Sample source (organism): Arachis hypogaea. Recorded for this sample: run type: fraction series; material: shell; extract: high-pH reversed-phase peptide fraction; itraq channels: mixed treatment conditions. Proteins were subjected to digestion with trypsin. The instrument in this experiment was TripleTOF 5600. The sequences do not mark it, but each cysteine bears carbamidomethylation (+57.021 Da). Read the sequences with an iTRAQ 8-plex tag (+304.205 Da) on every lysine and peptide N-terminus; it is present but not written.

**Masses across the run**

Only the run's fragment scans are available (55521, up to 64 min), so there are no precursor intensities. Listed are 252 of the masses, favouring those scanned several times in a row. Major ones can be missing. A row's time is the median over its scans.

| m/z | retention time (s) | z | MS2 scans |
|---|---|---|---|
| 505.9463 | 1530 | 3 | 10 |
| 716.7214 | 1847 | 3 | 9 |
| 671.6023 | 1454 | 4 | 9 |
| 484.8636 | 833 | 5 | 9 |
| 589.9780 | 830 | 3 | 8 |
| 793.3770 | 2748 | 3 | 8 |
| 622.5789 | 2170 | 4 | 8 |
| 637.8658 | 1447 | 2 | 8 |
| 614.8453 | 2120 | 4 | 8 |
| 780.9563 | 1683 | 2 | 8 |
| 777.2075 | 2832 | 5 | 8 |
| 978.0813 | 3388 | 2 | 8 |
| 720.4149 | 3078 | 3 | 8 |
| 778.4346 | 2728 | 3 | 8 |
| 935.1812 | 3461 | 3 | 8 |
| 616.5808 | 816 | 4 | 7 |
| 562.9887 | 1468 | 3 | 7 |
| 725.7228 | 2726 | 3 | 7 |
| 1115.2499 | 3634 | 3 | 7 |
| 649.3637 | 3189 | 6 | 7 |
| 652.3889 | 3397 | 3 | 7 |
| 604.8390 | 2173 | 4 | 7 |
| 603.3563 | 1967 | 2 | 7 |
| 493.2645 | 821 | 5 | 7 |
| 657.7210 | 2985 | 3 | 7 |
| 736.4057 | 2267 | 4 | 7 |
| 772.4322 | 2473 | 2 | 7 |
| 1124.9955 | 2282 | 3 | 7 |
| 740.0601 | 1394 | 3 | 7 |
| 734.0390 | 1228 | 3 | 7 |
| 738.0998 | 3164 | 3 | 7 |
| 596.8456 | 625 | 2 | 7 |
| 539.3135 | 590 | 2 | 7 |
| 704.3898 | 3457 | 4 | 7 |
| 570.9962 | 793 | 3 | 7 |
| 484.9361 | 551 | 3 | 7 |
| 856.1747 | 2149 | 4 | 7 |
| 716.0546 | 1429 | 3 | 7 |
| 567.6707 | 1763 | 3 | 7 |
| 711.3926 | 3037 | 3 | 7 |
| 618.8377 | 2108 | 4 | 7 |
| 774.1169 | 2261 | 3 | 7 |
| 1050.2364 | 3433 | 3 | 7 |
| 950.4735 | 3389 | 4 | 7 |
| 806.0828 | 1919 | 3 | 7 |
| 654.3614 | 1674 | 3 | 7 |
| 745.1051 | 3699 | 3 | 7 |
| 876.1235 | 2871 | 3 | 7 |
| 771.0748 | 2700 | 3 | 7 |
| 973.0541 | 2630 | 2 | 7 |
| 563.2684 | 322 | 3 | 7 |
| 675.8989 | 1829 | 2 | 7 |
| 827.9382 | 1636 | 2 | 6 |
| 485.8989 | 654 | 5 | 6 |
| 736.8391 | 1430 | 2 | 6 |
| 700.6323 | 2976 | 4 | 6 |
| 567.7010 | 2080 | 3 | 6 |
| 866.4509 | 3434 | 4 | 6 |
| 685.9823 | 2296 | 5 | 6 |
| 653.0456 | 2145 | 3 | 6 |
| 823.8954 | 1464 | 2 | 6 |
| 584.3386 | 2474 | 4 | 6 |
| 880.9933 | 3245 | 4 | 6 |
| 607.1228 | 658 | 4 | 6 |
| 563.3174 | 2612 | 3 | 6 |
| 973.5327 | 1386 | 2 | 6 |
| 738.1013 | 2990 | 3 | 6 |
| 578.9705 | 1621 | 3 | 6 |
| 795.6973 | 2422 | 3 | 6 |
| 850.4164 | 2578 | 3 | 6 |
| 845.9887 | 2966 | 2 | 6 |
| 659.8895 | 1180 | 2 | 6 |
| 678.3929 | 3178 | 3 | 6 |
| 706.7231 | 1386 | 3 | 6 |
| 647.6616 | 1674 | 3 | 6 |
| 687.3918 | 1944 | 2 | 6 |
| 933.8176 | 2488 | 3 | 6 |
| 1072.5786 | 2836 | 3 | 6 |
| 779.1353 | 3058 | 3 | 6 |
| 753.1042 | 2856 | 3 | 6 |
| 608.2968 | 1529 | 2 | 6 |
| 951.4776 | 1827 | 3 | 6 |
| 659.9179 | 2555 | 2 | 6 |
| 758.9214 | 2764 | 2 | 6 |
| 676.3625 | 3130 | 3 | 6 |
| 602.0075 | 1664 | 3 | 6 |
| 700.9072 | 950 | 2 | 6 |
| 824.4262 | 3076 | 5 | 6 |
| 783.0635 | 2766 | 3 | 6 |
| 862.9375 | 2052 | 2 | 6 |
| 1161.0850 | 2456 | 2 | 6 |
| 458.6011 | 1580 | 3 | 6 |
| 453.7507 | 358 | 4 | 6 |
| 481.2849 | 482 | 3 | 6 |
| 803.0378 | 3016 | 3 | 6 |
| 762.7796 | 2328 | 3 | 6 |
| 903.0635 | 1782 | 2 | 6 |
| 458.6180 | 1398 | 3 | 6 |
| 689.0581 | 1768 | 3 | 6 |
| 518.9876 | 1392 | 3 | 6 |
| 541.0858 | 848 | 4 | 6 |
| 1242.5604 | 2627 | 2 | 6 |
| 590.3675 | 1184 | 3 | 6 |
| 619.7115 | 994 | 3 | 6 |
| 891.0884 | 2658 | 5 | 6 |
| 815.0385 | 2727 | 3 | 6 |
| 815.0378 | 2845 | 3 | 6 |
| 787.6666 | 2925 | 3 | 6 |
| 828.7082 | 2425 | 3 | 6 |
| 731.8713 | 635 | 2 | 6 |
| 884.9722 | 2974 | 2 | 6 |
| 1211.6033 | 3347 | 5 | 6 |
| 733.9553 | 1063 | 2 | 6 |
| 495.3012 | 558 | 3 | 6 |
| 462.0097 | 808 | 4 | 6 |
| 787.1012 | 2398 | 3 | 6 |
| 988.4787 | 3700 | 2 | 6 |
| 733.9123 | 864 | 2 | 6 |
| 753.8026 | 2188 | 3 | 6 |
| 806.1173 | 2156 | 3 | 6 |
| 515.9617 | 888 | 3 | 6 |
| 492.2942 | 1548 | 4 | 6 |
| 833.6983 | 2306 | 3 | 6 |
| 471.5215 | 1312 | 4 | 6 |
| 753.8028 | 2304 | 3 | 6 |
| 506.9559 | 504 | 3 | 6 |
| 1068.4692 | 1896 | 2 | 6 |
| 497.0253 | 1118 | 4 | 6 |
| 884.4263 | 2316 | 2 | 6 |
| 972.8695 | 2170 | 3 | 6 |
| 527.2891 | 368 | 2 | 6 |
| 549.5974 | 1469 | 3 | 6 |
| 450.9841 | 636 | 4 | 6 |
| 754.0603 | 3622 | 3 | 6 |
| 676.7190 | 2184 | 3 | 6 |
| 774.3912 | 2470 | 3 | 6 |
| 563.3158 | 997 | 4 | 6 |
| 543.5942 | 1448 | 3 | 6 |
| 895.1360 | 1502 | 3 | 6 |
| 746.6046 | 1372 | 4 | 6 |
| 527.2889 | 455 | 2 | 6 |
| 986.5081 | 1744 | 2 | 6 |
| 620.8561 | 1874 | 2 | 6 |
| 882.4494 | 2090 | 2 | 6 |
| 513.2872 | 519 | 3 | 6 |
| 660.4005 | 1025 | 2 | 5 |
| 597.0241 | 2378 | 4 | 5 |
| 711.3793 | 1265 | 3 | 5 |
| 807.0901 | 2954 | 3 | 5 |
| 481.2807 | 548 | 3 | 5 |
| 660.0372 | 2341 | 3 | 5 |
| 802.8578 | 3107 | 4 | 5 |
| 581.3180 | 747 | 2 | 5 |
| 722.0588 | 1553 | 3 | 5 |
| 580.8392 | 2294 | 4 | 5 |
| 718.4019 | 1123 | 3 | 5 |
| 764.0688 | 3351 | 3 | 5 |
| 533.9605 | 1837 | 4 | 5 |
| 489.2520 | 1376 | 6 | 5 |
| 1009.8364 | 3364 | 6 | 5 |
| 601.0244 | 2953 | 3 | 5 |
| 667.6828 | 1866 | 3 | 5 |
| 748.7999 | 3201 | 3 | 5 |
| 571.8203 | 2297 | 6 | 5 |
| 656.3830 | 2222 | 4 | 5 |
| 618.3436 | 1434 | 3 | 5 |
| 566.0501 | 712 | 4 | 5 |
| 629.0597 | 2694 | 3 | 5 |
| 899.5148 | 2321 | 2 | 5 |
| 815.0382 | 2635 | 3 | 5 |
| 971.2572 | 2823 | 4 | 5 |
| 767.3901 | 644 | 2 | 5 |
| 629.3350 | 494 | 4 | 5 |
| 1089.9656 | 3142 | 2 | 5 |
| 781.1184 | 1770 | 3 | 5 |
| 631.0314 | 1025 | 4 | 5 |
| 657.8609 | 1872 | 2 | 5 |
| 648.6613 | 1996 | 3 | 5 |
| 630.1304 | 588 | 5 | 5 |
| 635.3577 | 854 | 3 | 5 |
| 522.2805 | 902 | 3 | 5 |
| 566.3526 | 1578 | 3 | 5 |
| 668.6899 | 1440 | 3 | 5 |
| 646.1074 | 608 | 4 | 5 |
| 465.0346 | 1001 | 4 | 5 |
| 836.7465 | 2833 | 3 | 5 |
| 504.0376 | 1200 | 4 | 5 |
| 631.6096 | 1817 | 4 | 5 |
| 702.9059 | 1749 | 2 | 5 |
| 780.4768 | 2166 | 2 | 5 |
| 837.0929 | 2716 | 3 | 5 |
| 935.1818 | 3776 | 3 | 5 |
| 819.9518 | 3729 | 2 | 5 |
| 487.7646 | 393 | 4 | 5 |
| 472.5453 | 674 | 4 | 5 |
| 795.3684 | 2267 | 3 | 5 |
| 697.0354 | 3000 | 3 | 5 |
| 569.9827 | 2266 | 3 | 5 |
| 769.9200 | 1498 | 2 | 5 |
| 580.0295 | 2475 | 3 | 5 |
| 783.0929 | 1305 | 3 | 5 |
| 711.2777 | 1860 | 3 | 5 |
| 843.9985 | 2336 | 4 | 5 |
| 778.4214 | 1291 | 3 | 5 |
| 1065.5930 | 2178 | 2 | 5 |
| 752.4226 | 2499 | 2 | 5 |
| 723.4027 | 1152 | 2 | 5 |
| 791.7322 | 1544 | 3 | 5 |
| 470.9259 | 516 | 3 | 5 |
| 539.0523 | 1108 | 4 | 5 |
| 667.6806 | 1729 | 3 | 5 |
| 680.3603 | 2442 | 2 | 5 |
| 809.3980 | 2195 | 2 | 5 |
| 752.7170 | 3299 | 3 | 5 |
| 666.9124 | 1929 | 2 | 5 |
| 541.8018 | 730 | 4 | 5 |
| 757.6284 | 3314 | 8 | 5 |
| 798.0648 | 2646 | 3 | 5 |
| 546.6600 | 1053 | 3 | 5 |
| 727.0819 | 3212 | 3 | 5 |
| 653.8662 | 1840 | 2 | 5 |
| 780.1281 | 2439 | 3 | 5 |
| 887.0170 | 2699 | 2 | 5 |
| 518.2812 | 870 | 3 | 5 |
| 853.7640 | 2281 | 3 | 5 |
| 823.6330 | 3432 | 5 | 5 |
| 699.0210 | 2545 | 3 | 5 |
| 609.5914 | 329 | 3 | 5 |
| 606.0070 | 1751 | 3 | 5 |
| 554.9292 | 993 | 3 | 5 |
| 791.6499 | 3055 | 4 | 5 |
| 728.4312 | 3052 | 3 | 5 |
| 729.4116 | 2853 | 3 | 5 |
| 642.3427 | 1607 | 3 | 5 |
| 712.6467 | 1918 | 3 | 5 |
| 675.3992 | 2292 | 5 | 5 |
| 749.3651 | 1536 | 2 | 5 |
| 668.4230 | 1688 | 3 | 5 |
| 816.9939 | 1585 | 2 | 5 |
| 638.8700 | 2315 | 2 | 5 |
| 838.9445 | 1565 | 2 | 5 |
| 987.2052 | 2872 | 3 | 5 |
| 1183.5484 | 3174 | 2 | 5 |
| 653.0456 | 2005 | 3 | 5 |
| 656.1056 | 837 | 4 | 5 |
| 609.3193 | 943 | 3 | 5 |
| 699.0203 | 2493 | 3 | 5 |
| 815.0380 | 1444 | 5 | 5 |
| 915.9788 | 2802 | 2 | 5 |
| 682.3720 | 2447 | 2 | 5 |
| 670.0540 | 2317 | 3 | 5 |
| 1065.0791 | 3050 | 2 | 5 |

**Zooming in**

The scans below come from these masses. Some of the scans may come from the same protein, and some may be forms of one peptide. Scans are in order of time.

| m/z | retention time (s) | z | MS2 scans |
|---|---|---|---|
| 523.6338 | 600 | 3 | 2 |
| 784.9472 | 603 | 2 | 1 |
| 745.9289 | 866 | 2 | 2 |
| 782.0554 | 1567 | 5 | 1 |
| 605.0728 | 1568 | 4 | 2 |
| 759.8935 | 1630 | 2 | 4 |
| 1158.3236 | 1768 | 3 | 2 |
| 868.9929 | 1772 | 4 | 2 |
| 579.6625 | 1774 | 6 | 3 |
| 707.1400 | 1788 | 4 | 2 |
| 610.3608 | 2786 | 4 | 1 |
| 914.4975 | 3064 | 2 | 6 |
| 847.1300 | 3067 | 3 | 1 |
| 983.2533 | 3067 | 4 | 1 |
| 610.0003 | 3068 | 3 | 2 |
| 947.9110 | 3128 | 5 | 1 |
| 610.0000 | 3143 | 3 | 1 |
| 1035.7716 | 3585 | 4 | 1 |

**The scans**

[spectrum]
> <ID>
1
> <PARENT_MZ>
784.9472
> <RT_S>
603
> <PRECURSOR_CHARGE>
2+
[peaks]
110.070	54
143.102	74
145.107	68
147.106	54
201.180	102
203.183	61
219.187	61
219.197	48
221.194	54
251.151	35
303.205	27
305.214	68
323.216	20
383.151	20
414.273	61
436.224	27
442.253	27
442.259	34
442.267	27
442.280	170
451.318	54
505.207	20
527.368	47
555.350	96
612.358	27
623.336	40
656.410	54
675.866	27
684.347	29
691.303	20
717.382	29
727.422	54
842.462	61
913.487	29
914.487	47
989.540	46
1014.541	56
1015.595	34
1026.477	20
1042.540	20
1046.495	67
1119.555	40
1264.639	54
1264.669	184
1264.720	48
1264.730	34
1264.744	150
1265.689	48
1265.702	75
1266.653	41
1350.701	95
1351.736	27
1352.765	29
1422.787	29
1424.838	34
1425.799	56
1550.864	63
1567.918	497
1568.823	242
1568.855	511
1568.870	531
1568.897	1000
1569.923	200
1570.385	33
Best candidate: HLTGEFEK
Chance of being right: 90%
Alternatives: none
Peak identities: 451.318: y1, 727.422: y3, 913.487: y5, 1014.541: y6, 442.267: b1, 555.350: b2, 656.410: b3, 842.462: b5, 989.540: b6, 414.273: a1, 527.368: a2, 1568.870: prec, 110.070: Imm-H

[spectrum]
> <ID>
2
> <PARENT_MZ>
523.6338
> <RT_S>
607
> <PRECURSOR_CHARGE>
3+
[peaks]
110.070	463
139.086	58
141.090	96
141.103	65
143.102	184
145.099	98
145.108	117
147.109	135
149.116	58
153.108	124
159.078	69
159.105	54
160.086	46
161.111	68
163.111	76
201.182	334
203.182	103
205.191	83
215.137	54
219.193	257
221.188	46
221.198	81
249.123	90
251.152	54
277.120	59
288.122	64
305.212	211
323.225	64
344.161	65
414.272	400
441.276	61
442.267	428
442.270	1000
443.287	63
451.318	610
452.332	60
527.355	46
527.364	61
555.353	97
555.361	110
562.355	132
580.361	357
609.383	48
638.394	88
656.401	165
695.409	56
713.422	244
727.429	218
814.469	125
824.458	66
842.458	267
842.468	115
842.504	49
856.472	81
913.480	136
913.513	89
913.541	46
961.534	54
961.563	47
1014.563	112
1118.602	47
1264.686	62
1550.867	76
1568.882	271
The same neutral mass as scan 1, at another charge and at about the same time. Shared peaks include that scan's b1, b2, b3, b5, y1, y3 and y5.
Best candidate: HLTGEFEK
Chance of being right: 99%
Alternatives: none
Peak identities: 451.318: y1, 580.361: y2, 727.429: y3, 856.472: y4, 913.480: y5, 442.270: b1, 555.353: b2, 656.401: b3, 713.422: b4, 842.468: b5, 562.355: y2-H2O, 638.394: b3-H2O, 695.409: b4-H2O, 824.458: b5-H2O, 414.272: a1, 527.364: a2, 814.469: a5, 1568.882: prec, 159.078: int TG, 215.137: int LT, 249.123: int EF-CO, 277.120: int EF, 110.070: Imm-H, 305.212: tag ion

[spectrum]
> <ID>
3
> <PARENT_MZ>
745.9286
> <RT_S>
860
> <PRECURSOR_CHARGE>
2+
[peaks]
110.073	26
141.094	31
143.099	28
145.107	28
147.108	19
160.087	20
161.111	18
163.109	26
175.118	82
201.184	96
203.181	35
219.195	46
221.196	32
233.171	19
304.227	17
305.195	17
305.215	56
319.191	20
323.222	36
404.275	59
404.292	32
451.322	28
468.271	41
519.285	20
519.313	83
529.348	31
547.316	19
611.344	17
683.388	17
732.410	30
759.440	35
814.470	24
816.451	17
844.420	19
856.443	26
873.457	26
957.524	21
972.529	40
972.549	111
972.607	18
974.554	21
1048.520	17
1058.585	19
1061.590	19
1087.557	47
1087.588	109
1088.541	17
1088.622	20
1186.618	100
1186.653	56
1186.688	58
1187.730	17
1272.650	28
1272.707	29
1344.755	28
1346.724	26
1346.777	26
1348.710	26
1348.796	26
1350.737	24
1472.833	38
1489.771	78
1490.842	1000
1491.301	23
Best candidate: VDVNTEVGVVR
Chance of being right: 99%
Alternatives: none
Peak identities: 175.118: y1, 529.348: y5, 759.440: y7, 972.549: y9, 1087.588: y10, 404.275: b1, 519.313: b2, 732.410: b4, 1061.590: b7, 856.443: y8-NH3, 816.451: b5-NH3, 305.215: tag ion

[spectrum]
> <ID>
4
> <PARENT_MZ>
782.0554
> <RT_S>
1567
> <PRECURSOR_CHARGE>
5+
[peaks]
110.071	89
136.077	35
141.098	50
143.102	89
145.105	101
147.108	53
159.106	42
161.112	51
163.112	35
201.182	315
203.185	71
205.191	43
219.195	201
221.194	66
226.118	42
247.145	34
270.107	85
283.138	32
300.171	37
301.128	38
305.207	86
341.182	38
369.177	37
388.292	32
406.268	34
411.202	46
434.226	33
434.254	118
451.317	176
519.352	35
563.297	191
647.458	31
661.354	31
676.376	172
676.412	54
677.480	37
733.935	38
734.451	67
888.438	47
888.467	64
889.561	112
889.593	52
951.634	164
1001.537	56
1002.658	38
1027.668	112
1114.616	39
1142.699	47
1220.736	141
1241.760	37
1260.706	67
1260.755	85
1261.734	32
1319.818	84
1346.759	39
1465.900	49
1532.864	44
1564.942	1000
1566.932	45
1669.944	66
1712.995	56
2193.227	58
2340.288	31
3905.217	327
Best candidate: TLKPGDVFVFPQGQLHYQVN[Deamidated]SGKK picked at isotope +1
Chance of being right: 90%
Alternatives: none
Peak identities: 451.317: y1, 1027.668: y4, 1142.699: y5, 1241.760: y6, 1532.864: y8, 1669.944: y9, 2193.227: y14, 2340.288: y15, 406.268: b1, 519.352: b2, 951.634: b3, 1220.736: b6, 1319.818: b7, 733.935: b8++, 1712.995: b10, 676.412: y7-H2O++, 3905.217: prec, 270.107: int PGD, 283.138: int PQG, 369.177: int PGDV, 110.071: Imm-H, 136.077: Imm-Y

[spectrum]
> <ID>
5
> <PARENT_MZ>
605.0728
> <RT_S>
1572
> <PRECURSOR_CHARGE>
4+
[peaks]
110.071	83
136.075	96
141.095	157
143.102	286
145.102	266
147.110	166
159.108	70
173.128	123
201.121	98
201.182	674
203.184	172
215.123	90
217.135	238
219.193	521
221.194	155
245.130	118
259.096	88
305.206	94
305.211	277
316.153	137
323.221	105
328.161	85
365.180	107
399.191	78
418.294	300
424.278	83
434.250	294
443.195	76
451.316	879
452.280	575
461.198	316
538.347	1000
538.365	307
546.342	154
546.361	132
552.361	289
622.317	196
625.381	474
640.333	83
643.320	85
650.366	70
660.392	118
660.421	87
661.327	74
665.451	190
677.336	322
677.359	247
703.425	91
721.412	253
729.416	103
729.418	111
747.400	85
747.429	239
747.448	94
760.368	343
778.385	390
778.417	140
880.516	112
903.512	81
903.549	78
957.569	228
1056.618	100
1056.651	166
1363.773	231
Best candidate: EGDATPFTDVTVDNISK
Chance of being right: 90%
Alternatives: none
Peak identities: 451.316: y1, 538.347: y2, 434.250: b1, 677.336: b4, 778.385: b5, 760.368: b5-H2O, 461.198: int PFTD, 305.211: tag ion

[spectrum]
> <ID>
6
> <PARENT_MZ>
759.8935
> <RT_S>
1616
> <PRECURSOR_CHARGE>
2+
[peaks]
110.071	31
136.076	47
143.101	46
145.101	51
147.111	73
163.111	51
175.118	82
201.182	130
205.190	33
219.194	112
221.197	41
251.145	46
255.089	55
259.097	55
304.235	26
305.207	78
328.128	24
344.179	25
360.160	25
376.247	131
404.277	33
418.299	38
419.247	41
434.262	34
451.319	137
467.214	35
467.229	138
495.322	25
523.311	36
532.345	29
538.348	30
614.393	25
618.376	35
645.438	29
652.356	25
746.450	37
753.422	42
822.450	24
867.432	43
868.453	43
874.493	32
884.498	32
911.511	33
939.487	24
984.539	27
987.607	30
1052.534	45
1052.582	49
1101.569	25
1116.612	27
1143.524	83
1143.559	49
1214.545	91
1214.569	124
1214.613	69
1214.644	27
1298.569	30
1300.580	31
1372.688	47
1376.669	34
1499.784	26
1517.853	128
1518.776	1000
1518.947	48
Best candidate: AFETIADYER
Chance of being right: 99%
Alternatives: none
Peak identities: 175.118: y1, 467.229: y3, 867.432: y7, 1143.524: y9, 376.247: b1, 523.311: b2, 652.356: b3, 1052.534: b7, 495.322: a2, 136.076: Imm-Y

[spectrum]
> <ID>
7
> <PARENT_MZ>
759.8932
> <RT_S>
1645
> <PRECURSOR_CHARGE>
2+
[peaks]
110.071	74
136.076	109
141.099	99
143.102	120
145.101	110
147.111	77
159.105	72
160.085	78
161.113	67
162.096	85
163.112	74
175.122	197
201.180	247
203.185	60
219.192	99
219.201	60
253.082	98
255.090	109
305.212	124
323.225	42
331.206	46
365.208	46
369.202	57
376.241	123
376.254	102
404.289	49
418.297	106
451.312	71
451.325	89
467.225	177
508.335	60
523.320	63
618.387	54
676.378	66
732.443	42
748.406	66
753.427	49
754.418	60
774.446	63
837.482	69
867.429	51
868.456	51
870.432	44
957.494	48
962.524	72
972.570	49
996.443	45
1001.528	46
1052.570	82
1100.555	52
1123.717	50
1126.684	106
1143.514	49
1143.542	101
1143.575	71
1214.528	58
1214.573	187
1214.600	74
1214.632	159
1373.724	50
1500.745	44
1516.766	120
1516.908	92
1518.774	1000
Same precursor as scan 6 and at about the same time. The peaks in common include that scan's b1, b2, y1, y3, y7 and y9.
Best candidate: AFETIADYER
Chance of being right: 90%
Alternatives: none
Peak identities: 175.122: y1, 467.225: y3, 867.429: y7, 1143.542: y9, 376.254: b1, 523.320: b2, 753.427: b4, 1052.570: b7, 136.076: Imm-Y

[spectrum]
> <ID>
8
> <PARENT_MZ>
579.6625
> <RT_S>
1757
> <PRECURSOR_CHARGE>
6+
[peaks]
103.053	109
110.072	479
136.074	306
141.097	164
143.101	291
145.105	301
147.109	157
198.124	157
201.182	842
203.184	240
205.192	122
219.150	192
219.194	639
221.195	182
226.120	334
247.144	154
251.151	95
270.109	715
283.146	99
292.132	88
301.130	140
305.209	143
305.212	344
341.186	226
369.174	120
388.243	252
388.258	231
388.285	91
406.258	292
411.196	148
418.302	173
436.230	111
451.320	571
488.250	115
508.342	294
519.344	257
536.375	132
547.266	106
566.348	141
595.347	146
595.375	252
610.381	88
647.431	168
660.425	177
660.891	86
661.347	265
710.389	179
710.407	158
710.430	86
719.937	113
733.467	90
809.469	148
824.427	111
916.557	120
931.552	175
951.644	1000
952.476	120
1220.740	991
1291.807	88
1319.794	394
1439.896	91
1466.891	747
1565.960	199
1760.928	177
Best candidate: TLKPGDVFVFPQGQLHYQVN[Deamidated]SGK
Chance of being right: 99%
Alternatives: none
Peak identities: 451.320: y1, 508.342: y2, 595.375: y3, 710.407: y4, 809.469: y5, 1760.928: y13, 406.258: b1, 519.344: b2, 951.644: b3, 1220.740: b6, 1319.794: b7, 1466.891: b8, 1565.960: b9, 270.109: int PGD, 436.230: int GQLH, 661.347: int PQGQLH, 110.072: Imm-H, 136.074: Imm-Y, 305.212: tag ion

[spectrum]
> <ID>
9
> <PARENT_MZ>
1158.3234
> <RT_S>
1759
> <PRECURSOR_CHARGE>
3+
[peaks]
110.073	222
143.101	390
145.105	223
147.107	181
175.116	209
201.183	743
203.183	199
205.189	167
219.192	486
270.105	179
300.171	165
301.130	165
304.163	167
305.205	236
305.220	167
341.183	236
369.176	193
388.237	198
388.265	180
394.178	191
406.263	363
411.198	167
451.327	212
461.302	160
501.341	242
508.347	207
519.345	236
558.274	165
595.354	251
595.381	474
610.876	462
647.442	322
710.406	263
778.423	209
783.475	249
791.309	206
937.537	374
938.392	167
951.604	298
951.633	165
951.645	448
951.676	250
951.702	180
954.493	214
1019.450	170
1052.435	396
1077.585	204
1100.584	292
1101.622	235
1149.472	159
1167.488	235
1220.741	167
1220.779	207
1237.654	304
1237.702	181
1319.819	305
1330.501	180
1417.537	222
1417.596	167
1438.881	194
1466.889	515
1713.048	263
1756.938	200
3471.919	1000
Same neutral mass as scan 8, at another charge and at about the same time. Shared peaks include scan 8's b3, b6, b7, b8, y1, y2, y3 and y4.
Best candidate: TLKPGDVFVFPQGQLHYQVN[Deamidated]SGK
Chance of being right: 99%
Alternatives: none
Peak identities: 451.327: y1, 508.347: y2, 595.381: y3, 710.406: y4, 937.537: y6, 1100.584: y7, 1237.654: y8, 954.493: y14++, 1077.585: y16++, 406.263: b1, 519.345: b2, 951.645: b3, 1220.741: b6, 610.876: b6++, 1319.819: b7, 1466.889: b8, 783.475: b9++, 1713.048: b10, 501.341: b2-H2O, 369.176: int PGDV, 411.198: int PQGQ, 110.073: Imm-H

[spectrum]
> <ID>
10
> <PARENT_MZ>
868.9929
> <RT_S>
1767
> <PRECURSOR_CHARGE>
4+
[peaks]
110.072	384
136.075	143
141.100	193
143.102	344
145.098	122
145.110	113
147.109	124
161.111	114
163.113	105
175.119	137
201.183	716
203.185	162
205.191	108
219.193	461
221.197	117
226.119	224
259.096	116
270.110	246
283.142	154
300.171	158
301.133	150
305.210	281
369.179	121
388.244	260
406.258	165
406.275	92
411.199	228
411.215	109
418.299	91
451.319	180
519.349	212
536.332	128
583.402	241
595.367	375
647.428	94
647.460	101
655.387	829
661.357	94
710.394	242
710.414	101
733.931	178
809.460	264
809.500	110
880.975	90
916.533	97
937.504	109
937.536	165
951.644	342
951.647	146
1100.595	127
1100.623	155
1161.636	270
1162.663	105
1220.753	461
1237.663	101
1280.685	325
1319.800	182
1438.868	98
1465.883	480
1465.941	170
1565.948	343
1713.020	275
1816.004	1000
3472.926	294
Same neutral mass as scan 9, in a different charge state and at about the same time. Shared peaks include scan 9's b7, b10, y1, y3, y4, y6, y7 and y8.
Best candidate: TLKPGDVFVFPQGQLHYQVN[Deamidated]SGK
Chance of being right: 99%
Alternatives: none
Peak identities: 451.319: y1, 595.367: y3, 710.394: y4, 809.460: y5, 937.536: y6, 1100.595: y7, 1237.663: y8, 880.975: y13++, 406.258: b1, 519.349: b2, 951.644: b3, 1220.753: b6, 1319.800: b7, 733.931: b8++, 1565.948: b9, 1713.020: b10, 3472.926: prec, 270.110: int PGD, 283.142: int PQG, 369.179: int PGDV, 411.199: int PQGQ, 110.072: Imm-H, 136.075: Imm-Y

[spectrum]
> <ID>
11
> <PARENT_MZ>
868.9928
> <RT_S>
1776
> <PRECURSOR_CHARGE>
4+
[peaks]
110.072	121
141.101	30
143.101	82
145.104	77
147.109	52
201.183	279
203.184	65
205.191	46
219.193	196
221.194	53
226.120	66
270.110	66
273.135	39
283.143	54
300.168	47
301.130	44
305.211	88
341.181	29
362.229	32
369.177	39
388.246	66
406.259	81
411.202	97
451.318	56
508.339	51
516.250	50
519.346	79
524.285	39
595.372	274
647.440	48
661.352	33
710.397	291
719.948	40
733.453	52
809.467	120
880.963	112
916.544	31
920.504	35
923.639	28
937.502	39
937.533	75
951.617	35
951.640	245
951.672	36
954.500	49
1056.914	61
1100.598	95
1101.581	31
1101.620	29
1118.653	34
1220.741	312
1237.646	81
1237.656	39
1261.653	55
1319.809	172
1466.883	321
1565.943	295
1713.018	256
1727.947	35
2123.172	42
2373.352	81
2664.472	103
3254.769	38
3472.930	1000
Same precursor as scan 10 and at about the same time. Recurring here: that scan's y1, y3, y4, y5, y6, y7, y8 and y13++.
Best candidate: TLKPGDVFVFPQGQLHYQVN[Deamidated]SGK
Chance of being right: 99%
Alternatives: none
Peak identities: 451.318: y1, 508.339: y2, 595.372: y3, 710.397: y4, 809.467: y5, 937.533: y6, 1100.598: y7, 1237.646: y8, 880.963: y13++, 954.500: y14++, 1261.653: y20++, 406.259: b1, 519.346: b2, 951.640: b3, 1220.741: b6, 1319.809: b7, 1466.883: b8, 1565.943: b9, 1713.018: b10, 1118.653: b15++, 2373.352: b16, 2664.472: b18, 920.504: y6-NH3, 3472.930: prec, 226.120: int PQ, 270.110: int PGD, 273.135: int HY-CO, 301.130: int HY, 369.177: int PGDV, 411.202: int PQGQ, 524.285: int PQGQL, 110.072: Imm-H, 305.211: tag ion

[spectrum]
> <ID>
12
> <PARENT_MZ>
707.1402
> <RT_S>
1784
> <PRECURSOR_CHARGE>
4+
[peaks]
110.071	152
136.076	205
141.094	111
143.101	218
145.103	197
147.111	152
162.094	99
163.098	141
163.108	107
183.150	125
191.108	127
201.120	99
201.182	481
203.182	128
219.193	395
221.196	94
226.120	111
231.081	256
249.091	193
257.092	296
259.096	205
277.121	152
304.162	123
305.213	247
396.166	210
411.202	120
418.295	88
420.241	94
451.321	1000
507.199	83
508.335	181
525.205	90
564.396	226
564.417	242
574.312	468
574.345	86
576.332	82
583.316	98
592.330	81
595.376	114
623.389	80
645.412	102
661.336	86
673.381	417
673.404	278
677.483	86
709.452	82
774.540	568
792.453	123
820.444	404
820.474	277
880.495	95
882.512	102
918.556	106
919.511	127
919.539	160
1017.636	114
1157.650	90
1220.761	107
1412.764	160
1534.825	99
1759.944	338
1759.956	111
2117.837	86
Against scan 8, the neutral mass is about 647.40 Da lighter. Shared peaks include scan 8's y1, y2 and y3.
Best candidate: PGDVFVFPQGQLHYQVNSGK
Chance of being right: 90%
Alternatives: none
Peak identities: 451.321: y1, 508.335: y2, 595.376: y3, 1534.825: y11, 1759.944: y13, 574.312: b3, 673.381: b4, 820.444: b5, 919.511: b6, 792.453: a5, 661.336: int PQGQLH, 110.071: Imm-H, 136.076: Imm-Y, 305.213: tag ion

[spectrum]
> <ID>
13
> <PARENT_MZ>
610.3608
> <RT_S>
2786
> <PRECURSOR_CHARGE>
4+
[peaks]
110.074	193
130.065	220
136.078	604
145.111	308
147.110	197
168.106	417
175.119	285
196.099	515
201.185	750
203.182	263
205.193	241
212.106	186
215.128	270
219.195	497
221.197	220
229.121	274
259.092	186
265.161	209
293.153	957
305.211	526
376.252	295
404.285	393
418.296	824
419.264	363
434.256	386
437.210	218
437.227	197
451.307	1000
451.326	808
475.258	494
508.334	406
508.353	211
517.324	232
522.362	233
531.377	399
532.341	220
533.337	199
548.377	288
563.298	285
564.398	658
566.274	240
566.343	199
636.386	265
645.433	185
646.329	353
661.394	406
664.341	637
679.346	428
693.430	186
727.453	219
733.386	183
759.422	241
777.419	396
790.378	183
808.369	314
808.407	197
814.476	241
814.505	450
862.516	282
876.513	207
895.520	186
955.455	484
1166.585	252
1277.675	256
Best candidate: IIYSGGIDLDILPQGAGK
Chance of being right: 90%
Alternatives: none
Peak identities: 451.326: y1, 508.334: y2, 636.386: y4, 418.296: b1, 531.377: b2, 895.520: b6, 136.078: Imm-Y, 305.211: tag ion

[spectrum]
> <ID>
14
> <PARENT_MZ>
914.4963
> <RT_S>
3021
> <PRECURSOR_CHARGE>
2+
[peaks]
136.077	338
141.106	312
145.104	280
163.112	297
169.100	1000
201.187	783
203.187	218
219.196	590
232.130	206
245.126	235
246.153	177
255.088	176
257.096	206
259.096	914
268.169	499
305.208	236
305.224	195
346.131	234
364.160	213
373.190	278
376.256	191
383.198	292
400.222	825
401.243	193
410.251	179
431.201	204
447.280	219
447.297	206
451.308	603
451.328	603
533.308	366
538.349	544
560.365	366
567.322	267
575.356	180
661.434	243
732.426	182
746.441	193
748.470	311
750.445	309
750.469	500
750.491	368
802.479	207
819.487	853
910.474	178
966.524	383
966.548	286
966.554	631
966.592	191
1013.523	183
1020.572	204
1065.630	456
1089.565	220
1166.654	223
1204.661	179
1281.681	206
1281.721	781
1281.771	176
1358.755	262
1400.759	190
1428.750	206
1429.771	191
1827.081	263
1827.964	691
Best candidate: AALTSAFVTDFPAVN
Chance of being right: 99%
Alternatives: none
Peak identities: 232.130: y2, 400.222: y4, 376.256: b1, 447.280: b2, 560.365: b3, 819.487: b6, 966.554: b7, 1065.630: b8, 1166.654: b9, 1281.681: b10, 1428.750: b11, 383.198: y4-NH3

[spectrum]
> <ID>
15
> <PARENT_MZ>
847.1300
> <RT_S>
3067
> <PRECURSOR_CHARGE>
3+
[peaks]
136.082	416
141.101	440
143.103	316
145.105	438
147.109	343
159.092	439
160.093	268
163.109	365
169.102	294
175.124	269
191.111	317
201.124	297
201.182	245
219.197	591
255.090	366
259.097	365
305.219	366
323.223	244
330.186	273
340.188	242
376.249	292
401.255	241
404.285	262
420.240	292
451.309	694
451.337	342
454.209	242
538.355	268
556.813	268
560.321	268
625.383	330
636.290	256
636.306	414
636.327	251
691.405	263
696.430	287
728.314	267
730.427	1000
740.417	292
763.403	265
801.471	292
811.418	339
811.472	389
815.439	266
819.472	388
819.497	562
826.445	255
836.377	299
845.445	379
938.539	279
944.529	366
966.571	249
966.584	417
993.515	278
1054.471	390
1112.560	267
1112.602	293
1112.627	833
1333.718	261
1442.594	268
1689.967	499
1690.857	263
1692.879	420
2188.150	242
Compared with scan 14, this peptide measures about 711.39 Da heavier. Recurring here: scan 14's b1, b6 and b7.
Best candidate: AALTSAFVTDFPAVNGLGVSAAR
Chance of being right: 60%
Alternatives: none
Peak identities: 175.124: y1, 560.321: y6, 730.427: y8, 376.249: b1, 819.497: b6, 966.571: b7, 305.219: tag ion

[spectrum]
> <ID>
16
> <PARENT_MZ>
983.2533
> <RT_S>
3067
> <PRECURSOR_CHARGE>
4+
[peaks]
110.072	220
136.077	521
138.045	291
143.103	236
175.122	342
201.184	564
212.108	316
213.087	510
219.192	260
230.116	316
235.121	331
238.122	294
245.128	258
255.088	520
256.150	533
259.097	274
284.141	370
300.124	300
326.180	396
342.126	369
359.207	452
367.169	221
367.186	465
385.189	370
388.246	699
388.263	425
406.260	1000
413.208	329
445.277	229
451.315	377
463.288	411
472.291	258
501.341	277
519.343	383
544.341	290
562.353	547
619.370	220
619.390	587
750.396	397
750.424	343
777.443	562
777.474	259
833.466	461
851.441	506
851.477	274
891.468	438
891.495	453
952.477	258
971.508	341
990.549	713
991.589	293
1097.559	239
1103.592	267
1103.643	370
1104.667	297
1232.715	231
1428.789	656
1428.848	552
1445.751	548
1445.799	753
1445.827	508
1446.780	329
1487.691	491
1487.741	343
Best candidate: GTVGMTYTQEDMPWTIEGISPDIIVNPHAIPSR
Chance of being right: 90%
Alternatives: none
Peak identities: 175.122: y1, 359.207: y3, 472.291: y4, 777.443: y7, 891.468: y8, 990.549: y9, 1103.643: y10, 1428.789: y13, 463.288: b2, 562.353: b3, 619.370: b4, 750.424: b5, 851.477: b6, 1487.691: b11, 245.128: y2-NH3, 445.277: b2-H2O, 544.341: b3-H2O, 833.466: b6-H2O, 1097.559: b8-H2O, 300.124: int SPD, 385.189: int PWT, 413.208: int ISPD, 110.072: Imm-H, 136.077: Imm-Y

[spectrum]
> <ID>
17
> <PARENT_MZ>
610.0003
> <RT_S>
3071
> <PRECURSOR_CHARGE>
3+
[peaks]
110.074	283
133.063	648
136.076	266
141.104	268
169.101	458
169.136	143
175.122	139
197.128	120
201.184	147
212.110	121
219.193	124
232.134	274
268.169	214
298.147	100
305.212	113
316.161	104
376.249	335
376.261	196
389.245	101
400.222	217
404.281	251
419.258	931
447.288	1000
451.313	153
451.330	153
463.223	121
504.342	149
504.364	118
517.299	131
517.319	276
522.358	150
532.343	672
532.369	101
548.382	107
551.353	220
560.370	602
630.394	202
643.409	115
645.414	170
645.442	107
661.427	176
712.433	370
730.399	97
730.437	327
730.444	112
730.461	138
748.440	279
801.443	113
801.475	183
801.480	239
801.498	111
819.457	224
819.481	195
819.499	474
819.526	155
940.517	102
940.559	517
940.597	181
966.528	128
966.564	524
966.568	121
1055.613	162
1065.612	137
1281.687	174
Same neutral mass as scan 14, at another charge. Shared peaks include that scan's b2, b3, b6, b7, b8, b10, y2 and y4.
Best candidate: AALTSAFVTDFPAVN
Chance of being right: 99%
Alternatives: none
Peak identities: 133.063: y1, 232.134: y2, 400.222: y4, 376.249: b1, 447.288: b2, 560.370: b3, 661.427: b4, 748.440: b5, 819.481: b6, 966.564: b7, 1065.612: b8, 1281.687: b10, 643.409: b4-H2O, 730.437: b5-H2O, 801.475: b6-H2O, 532.369: a3, 463.223: int FVTD, 305.212: tag ion

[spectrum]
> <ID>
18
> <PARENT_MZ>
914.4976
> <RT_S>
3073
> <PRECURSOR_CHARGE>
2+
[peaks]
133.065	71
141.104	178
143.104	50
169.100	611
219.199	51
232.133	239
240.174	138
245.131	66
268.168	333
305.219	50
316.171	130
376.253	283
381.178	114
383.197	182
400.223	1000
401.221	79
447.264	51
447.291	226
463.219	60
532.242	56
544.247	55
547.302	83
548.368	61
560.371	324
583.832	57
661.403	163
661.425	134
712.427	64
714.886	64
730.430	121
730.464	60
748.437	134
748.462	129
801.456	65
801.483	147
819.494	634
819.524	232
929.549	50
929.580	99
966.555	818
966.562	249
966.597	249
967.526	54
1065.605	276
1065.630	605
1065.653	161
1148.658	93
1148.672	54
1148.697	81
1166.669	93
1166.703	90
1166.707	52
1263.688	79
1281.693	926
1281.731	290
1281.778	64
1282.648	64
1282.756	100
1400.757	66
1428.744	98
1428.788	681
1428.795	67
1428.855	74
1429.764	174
Same neutral mass as scan 17, in a different charge state and at about the same time. The peaks in common include that scan's b3, b4, b6, b7, b8, b10, y2 and y4.
Best candidate: AALTSAFVTDFPAVN
Chance of being right: 99%
Alternatives: none
Peak identities: 232.133: y2, 400.223: y4, 547.302: y5, 376.253: b1, 447.291: b2, 560.371: b3, 661.425: b4, 748.462: b5, 819.494: b6, 966.555: b7, 1065.630: b8, 1166.669: b9, 1281.693: b10, 1428.788: b11, 383.197: y4-NH3, 730.430: b5-H2O, 801.483: b6-H2O, 1148.658: b9-H2O, 1263.688: b10-H2O, 141.104: int PA-CO, 169.100: int PA, 245.131: int FP, 268.168: int PAV, 316.171: int FPA, 463.219: int FVTD

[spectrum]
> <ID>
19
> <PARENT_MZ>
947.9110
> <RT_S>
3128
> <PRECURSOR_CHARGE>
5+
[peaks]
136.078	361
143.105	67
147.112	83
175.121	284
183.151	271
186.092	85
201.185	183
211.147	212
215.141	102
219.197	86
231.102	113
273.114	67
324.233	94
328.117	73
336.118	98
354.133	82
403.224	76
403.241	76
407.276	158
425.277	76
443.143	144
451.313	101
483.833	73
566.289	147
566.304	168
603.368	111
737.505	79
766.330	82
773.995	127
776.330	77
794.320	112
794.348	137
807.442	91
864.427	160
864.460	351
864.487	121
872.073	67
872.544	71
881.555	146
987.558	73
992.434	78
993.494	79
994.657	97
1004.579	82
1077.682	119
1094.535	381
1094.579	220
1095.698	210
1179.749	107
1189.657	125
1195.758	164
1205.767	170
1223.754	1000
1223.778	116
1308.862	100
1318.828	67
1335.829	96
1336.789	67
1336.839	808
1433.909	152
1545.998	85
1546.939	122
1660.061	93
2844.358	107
Best candidate: KGSITQIPILTMPNDDITHPTPDLTGYITEGQIYIDR
Chance of being right: 90%
Alternatives: none
Peak identities: 175.121: y1, 403.224: y3, 566.289: y4, 807.442: y6, 864.460: y7, 993.494: y8, 1094.535: y9, 2844.358: y25, 737.505: b1, 881.555: b3, 994.657: b4, 1095.698: b5, 1223.754: b6, 1336.839: b7, 1433.909: b8, 773.995: b9++, 1660.061: b10, 273.114: y2-NH3, 1077.682: b5-H2O, 1205.767: b6-H2O, 603.368: b6-H2O++, 1318.828: b7-H2O, 872.544: b11-NH3++, 1195.758: a6, 425.277: int PILT, 136.078: Imm-Y

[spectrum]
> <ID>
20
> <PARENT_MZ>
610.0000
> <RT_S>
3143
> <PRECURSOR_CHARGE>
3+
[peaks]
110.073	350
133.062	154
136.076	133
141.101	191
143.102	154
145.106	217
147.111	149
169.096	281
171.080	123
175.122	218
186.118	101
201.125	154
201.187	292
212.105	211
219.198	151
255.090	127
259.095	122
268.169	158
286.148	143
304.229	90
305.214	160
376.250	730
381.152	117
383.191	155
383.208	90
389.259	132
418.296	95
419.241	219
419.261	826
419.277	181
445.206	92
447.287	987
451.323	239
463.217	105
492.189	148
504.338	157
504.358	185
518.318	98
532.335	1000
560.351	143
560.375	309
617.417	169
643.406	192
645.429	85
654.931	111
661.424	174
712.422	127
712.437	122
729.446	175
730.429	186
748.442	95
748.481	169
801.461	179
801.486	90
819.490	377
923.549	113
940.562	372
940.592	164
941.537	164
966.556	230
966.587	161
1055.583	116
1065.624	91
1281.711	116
The same neutral mass as scan 14, in a different charge state, but 2 min later. Recurring here: that scan's b1, b2, b3, b6, b7 and b8.
Best candidate: AALTSAFVTDFPAVN
Chance of being right: 99%
Alternatives: none
Peak identities: 133.062: y1, 376.250: b1, 447.287: b2, 560.375: b3, 661.424: b4, 748.442: b5, 819.490: b6, 966.556: b7, 1065.624: b8, 1281.711: b10, 383.191: y4-NH3, 643.406: b4-H2O, 730.429: b5-H2O, 801.486: b6-H2O, 268.169: int PAV, 463.217: int FVTD, 305.214: tag ion

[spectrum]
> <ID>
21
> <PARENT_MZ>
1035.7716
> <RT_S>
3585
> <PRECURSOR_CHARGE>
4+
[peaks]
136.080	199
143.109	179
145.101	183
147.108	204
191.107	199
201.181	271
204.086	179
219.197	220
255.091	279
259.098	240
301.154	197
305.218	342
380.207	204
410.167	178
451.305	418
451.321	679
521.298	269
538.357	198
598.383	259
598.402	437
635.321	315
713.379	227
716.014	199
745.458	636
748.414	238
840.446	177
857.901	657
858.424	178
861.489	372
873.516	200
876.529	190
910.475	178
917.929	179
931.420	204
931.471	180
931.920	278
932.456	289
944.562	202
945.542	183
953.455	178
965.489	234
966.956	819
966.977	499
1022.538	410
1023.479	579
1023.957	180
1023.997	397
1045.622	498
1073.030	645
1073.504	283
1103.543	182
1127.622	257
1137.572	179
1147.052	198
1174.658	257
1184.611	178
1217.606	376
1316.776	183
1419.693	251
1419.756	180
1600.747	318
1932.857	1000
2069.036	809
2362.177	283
Best candidate: TDNLLEHGGEDDNFAIVFAAMGVNMETAQFFK
Chance of being right: 99%
Alternatives: none
Peak identities: 451.321: y1, 598.383: y2, 745.458: y3, 873.516: y4, 944.562: y5, 1174.658: y7, 635.321: b3, 748.414: b4, 861.489: b5, 1127.622: b7, 1184.611: b8, 1600.747: b12, 857.901: b13++, 931.420: b14++, 1932.857: b15, 966.956: b15++, 1023.479: b16++, 1073.030: b17++, 1217.606: b20++, 1137.572: b18-H2O++, 301.154: int TAQ, 931.920: b14++ 13C

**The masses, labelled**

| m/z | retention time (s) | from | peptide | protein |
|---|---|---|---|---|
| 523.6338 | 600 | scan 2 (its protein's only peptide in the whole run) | HLTGEFEK | GTP-binding nuclear protein (A0A445C0U3) (rests on one peptide) |
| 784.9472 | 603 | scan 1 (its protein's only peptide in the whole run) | HLTGEFEK | GTP-binding nuclear protein (A0A445C0U3) (rests on one peptide) |
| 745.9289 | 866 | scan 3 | VDVNTEVGVVR | DNA-directed RNA polymerase subunit beta (A0A445BBG2) |
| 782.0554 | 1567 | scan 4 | TLKPGDVFVFPQGQLHYQVN[Deamidated]SGKK picked at isotope +1 | Germin-like protein (A0A445BMQ6) |
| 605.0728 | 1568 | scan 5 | EGDATPFTDVTVDNISK | DNA-directed RNA polymerase subunit beta (A0A445BBG2) |
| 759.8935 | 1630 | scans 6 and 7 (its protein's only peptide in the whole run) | AFETIADYER | Haloacid dehalogenase-like hydrolase domain-containing protein (A0A444XRK5) (rests on one peptide) |
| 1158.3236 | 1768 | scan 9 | TLKPGDVFVFPQGQLHYQVN[Deamidated]SGK | Germin-like protein (A0A445BMQ6) |
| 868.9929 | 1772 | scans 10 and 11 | TLKPGDVFVFPQGQLHYQVN[Deamidated]SGK | Germin-like protein (A0A445BMQ6) |
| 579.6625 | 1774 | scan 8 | TLKPGDVFVFPQGQLHYQVN[Deamidated]SGK | Germin-like protein (A0A445BMQ6) |
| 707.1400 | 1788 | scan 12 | PGDVFVFPQGQLHYQVNSGK | Germin-like protein (A0A445BMQ6) |
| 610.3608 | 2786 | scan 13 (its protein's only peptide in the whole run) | IIYSGGIDLDILPQGAGK | Sucrose-phosphatase (A0A445E7P4) (rests on one peptide) |
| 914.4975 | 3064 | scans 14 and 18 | AALTSAFVTDFPAVN | Germin-like protein (A0A445BMQ6) |
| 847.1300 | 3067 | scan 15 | AALTSAFVTDFPAVNGLGVSAAR (uncertain) | Germin-like protein (A0A445BMQ6), if the peptide is right |
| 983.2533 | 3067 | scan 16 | GTVGMTYTQEDMPWTIEGISPDIIVNPHAIPSR | DNA-directed RNA polymerase subunit beta (A0A445BBG2) |
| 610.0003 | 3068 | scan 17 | AALTSAFVTDFPAVN | Germin-like protein (A0A445BMQ6) |
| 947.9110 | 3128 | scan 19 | KGSITQIPILTMPNDDITHPTPDLTGYITEGQIYIDR | Vacuolar proton pump subunit B (A0A445BE58) |
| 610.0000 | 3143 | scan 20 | AALTSAFVTDFPAVN | Germin-like protein (A0A445BMQ6) |
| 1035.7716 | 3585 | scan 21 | TDNLLEHGGEDDNFAIVFAAMGVNMETAQFFK | Vacuolar proton pump subunit B (A0A445BE58) |

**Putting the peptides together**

- Scans 3, 5 and 16: 3 peptides of DNA-directed RNA polymerase subunit beta (Ahy_A10g051073, A0A445BBG2). These scans cover residues 600-610, 951-983 and 1004-1020 of its 1194 residues.
- Scans 4, 8, 9, 10, 11, 12, 14, 17, 18 and 20: 4 peptides of Germin-like protein (Ahy_A09g045604, A0A445BMQ6). These scans cover residues 73-87 and 137-160 of its 221 residues. Scan 15 may belong here too.
- Scans 19 and 21: 2 peptides of Vacuolar proton pump subunit B (Ahy_A09g041904, A0A445BE58). These scans cover residues 192-223 and 339-375 of its 557 residues.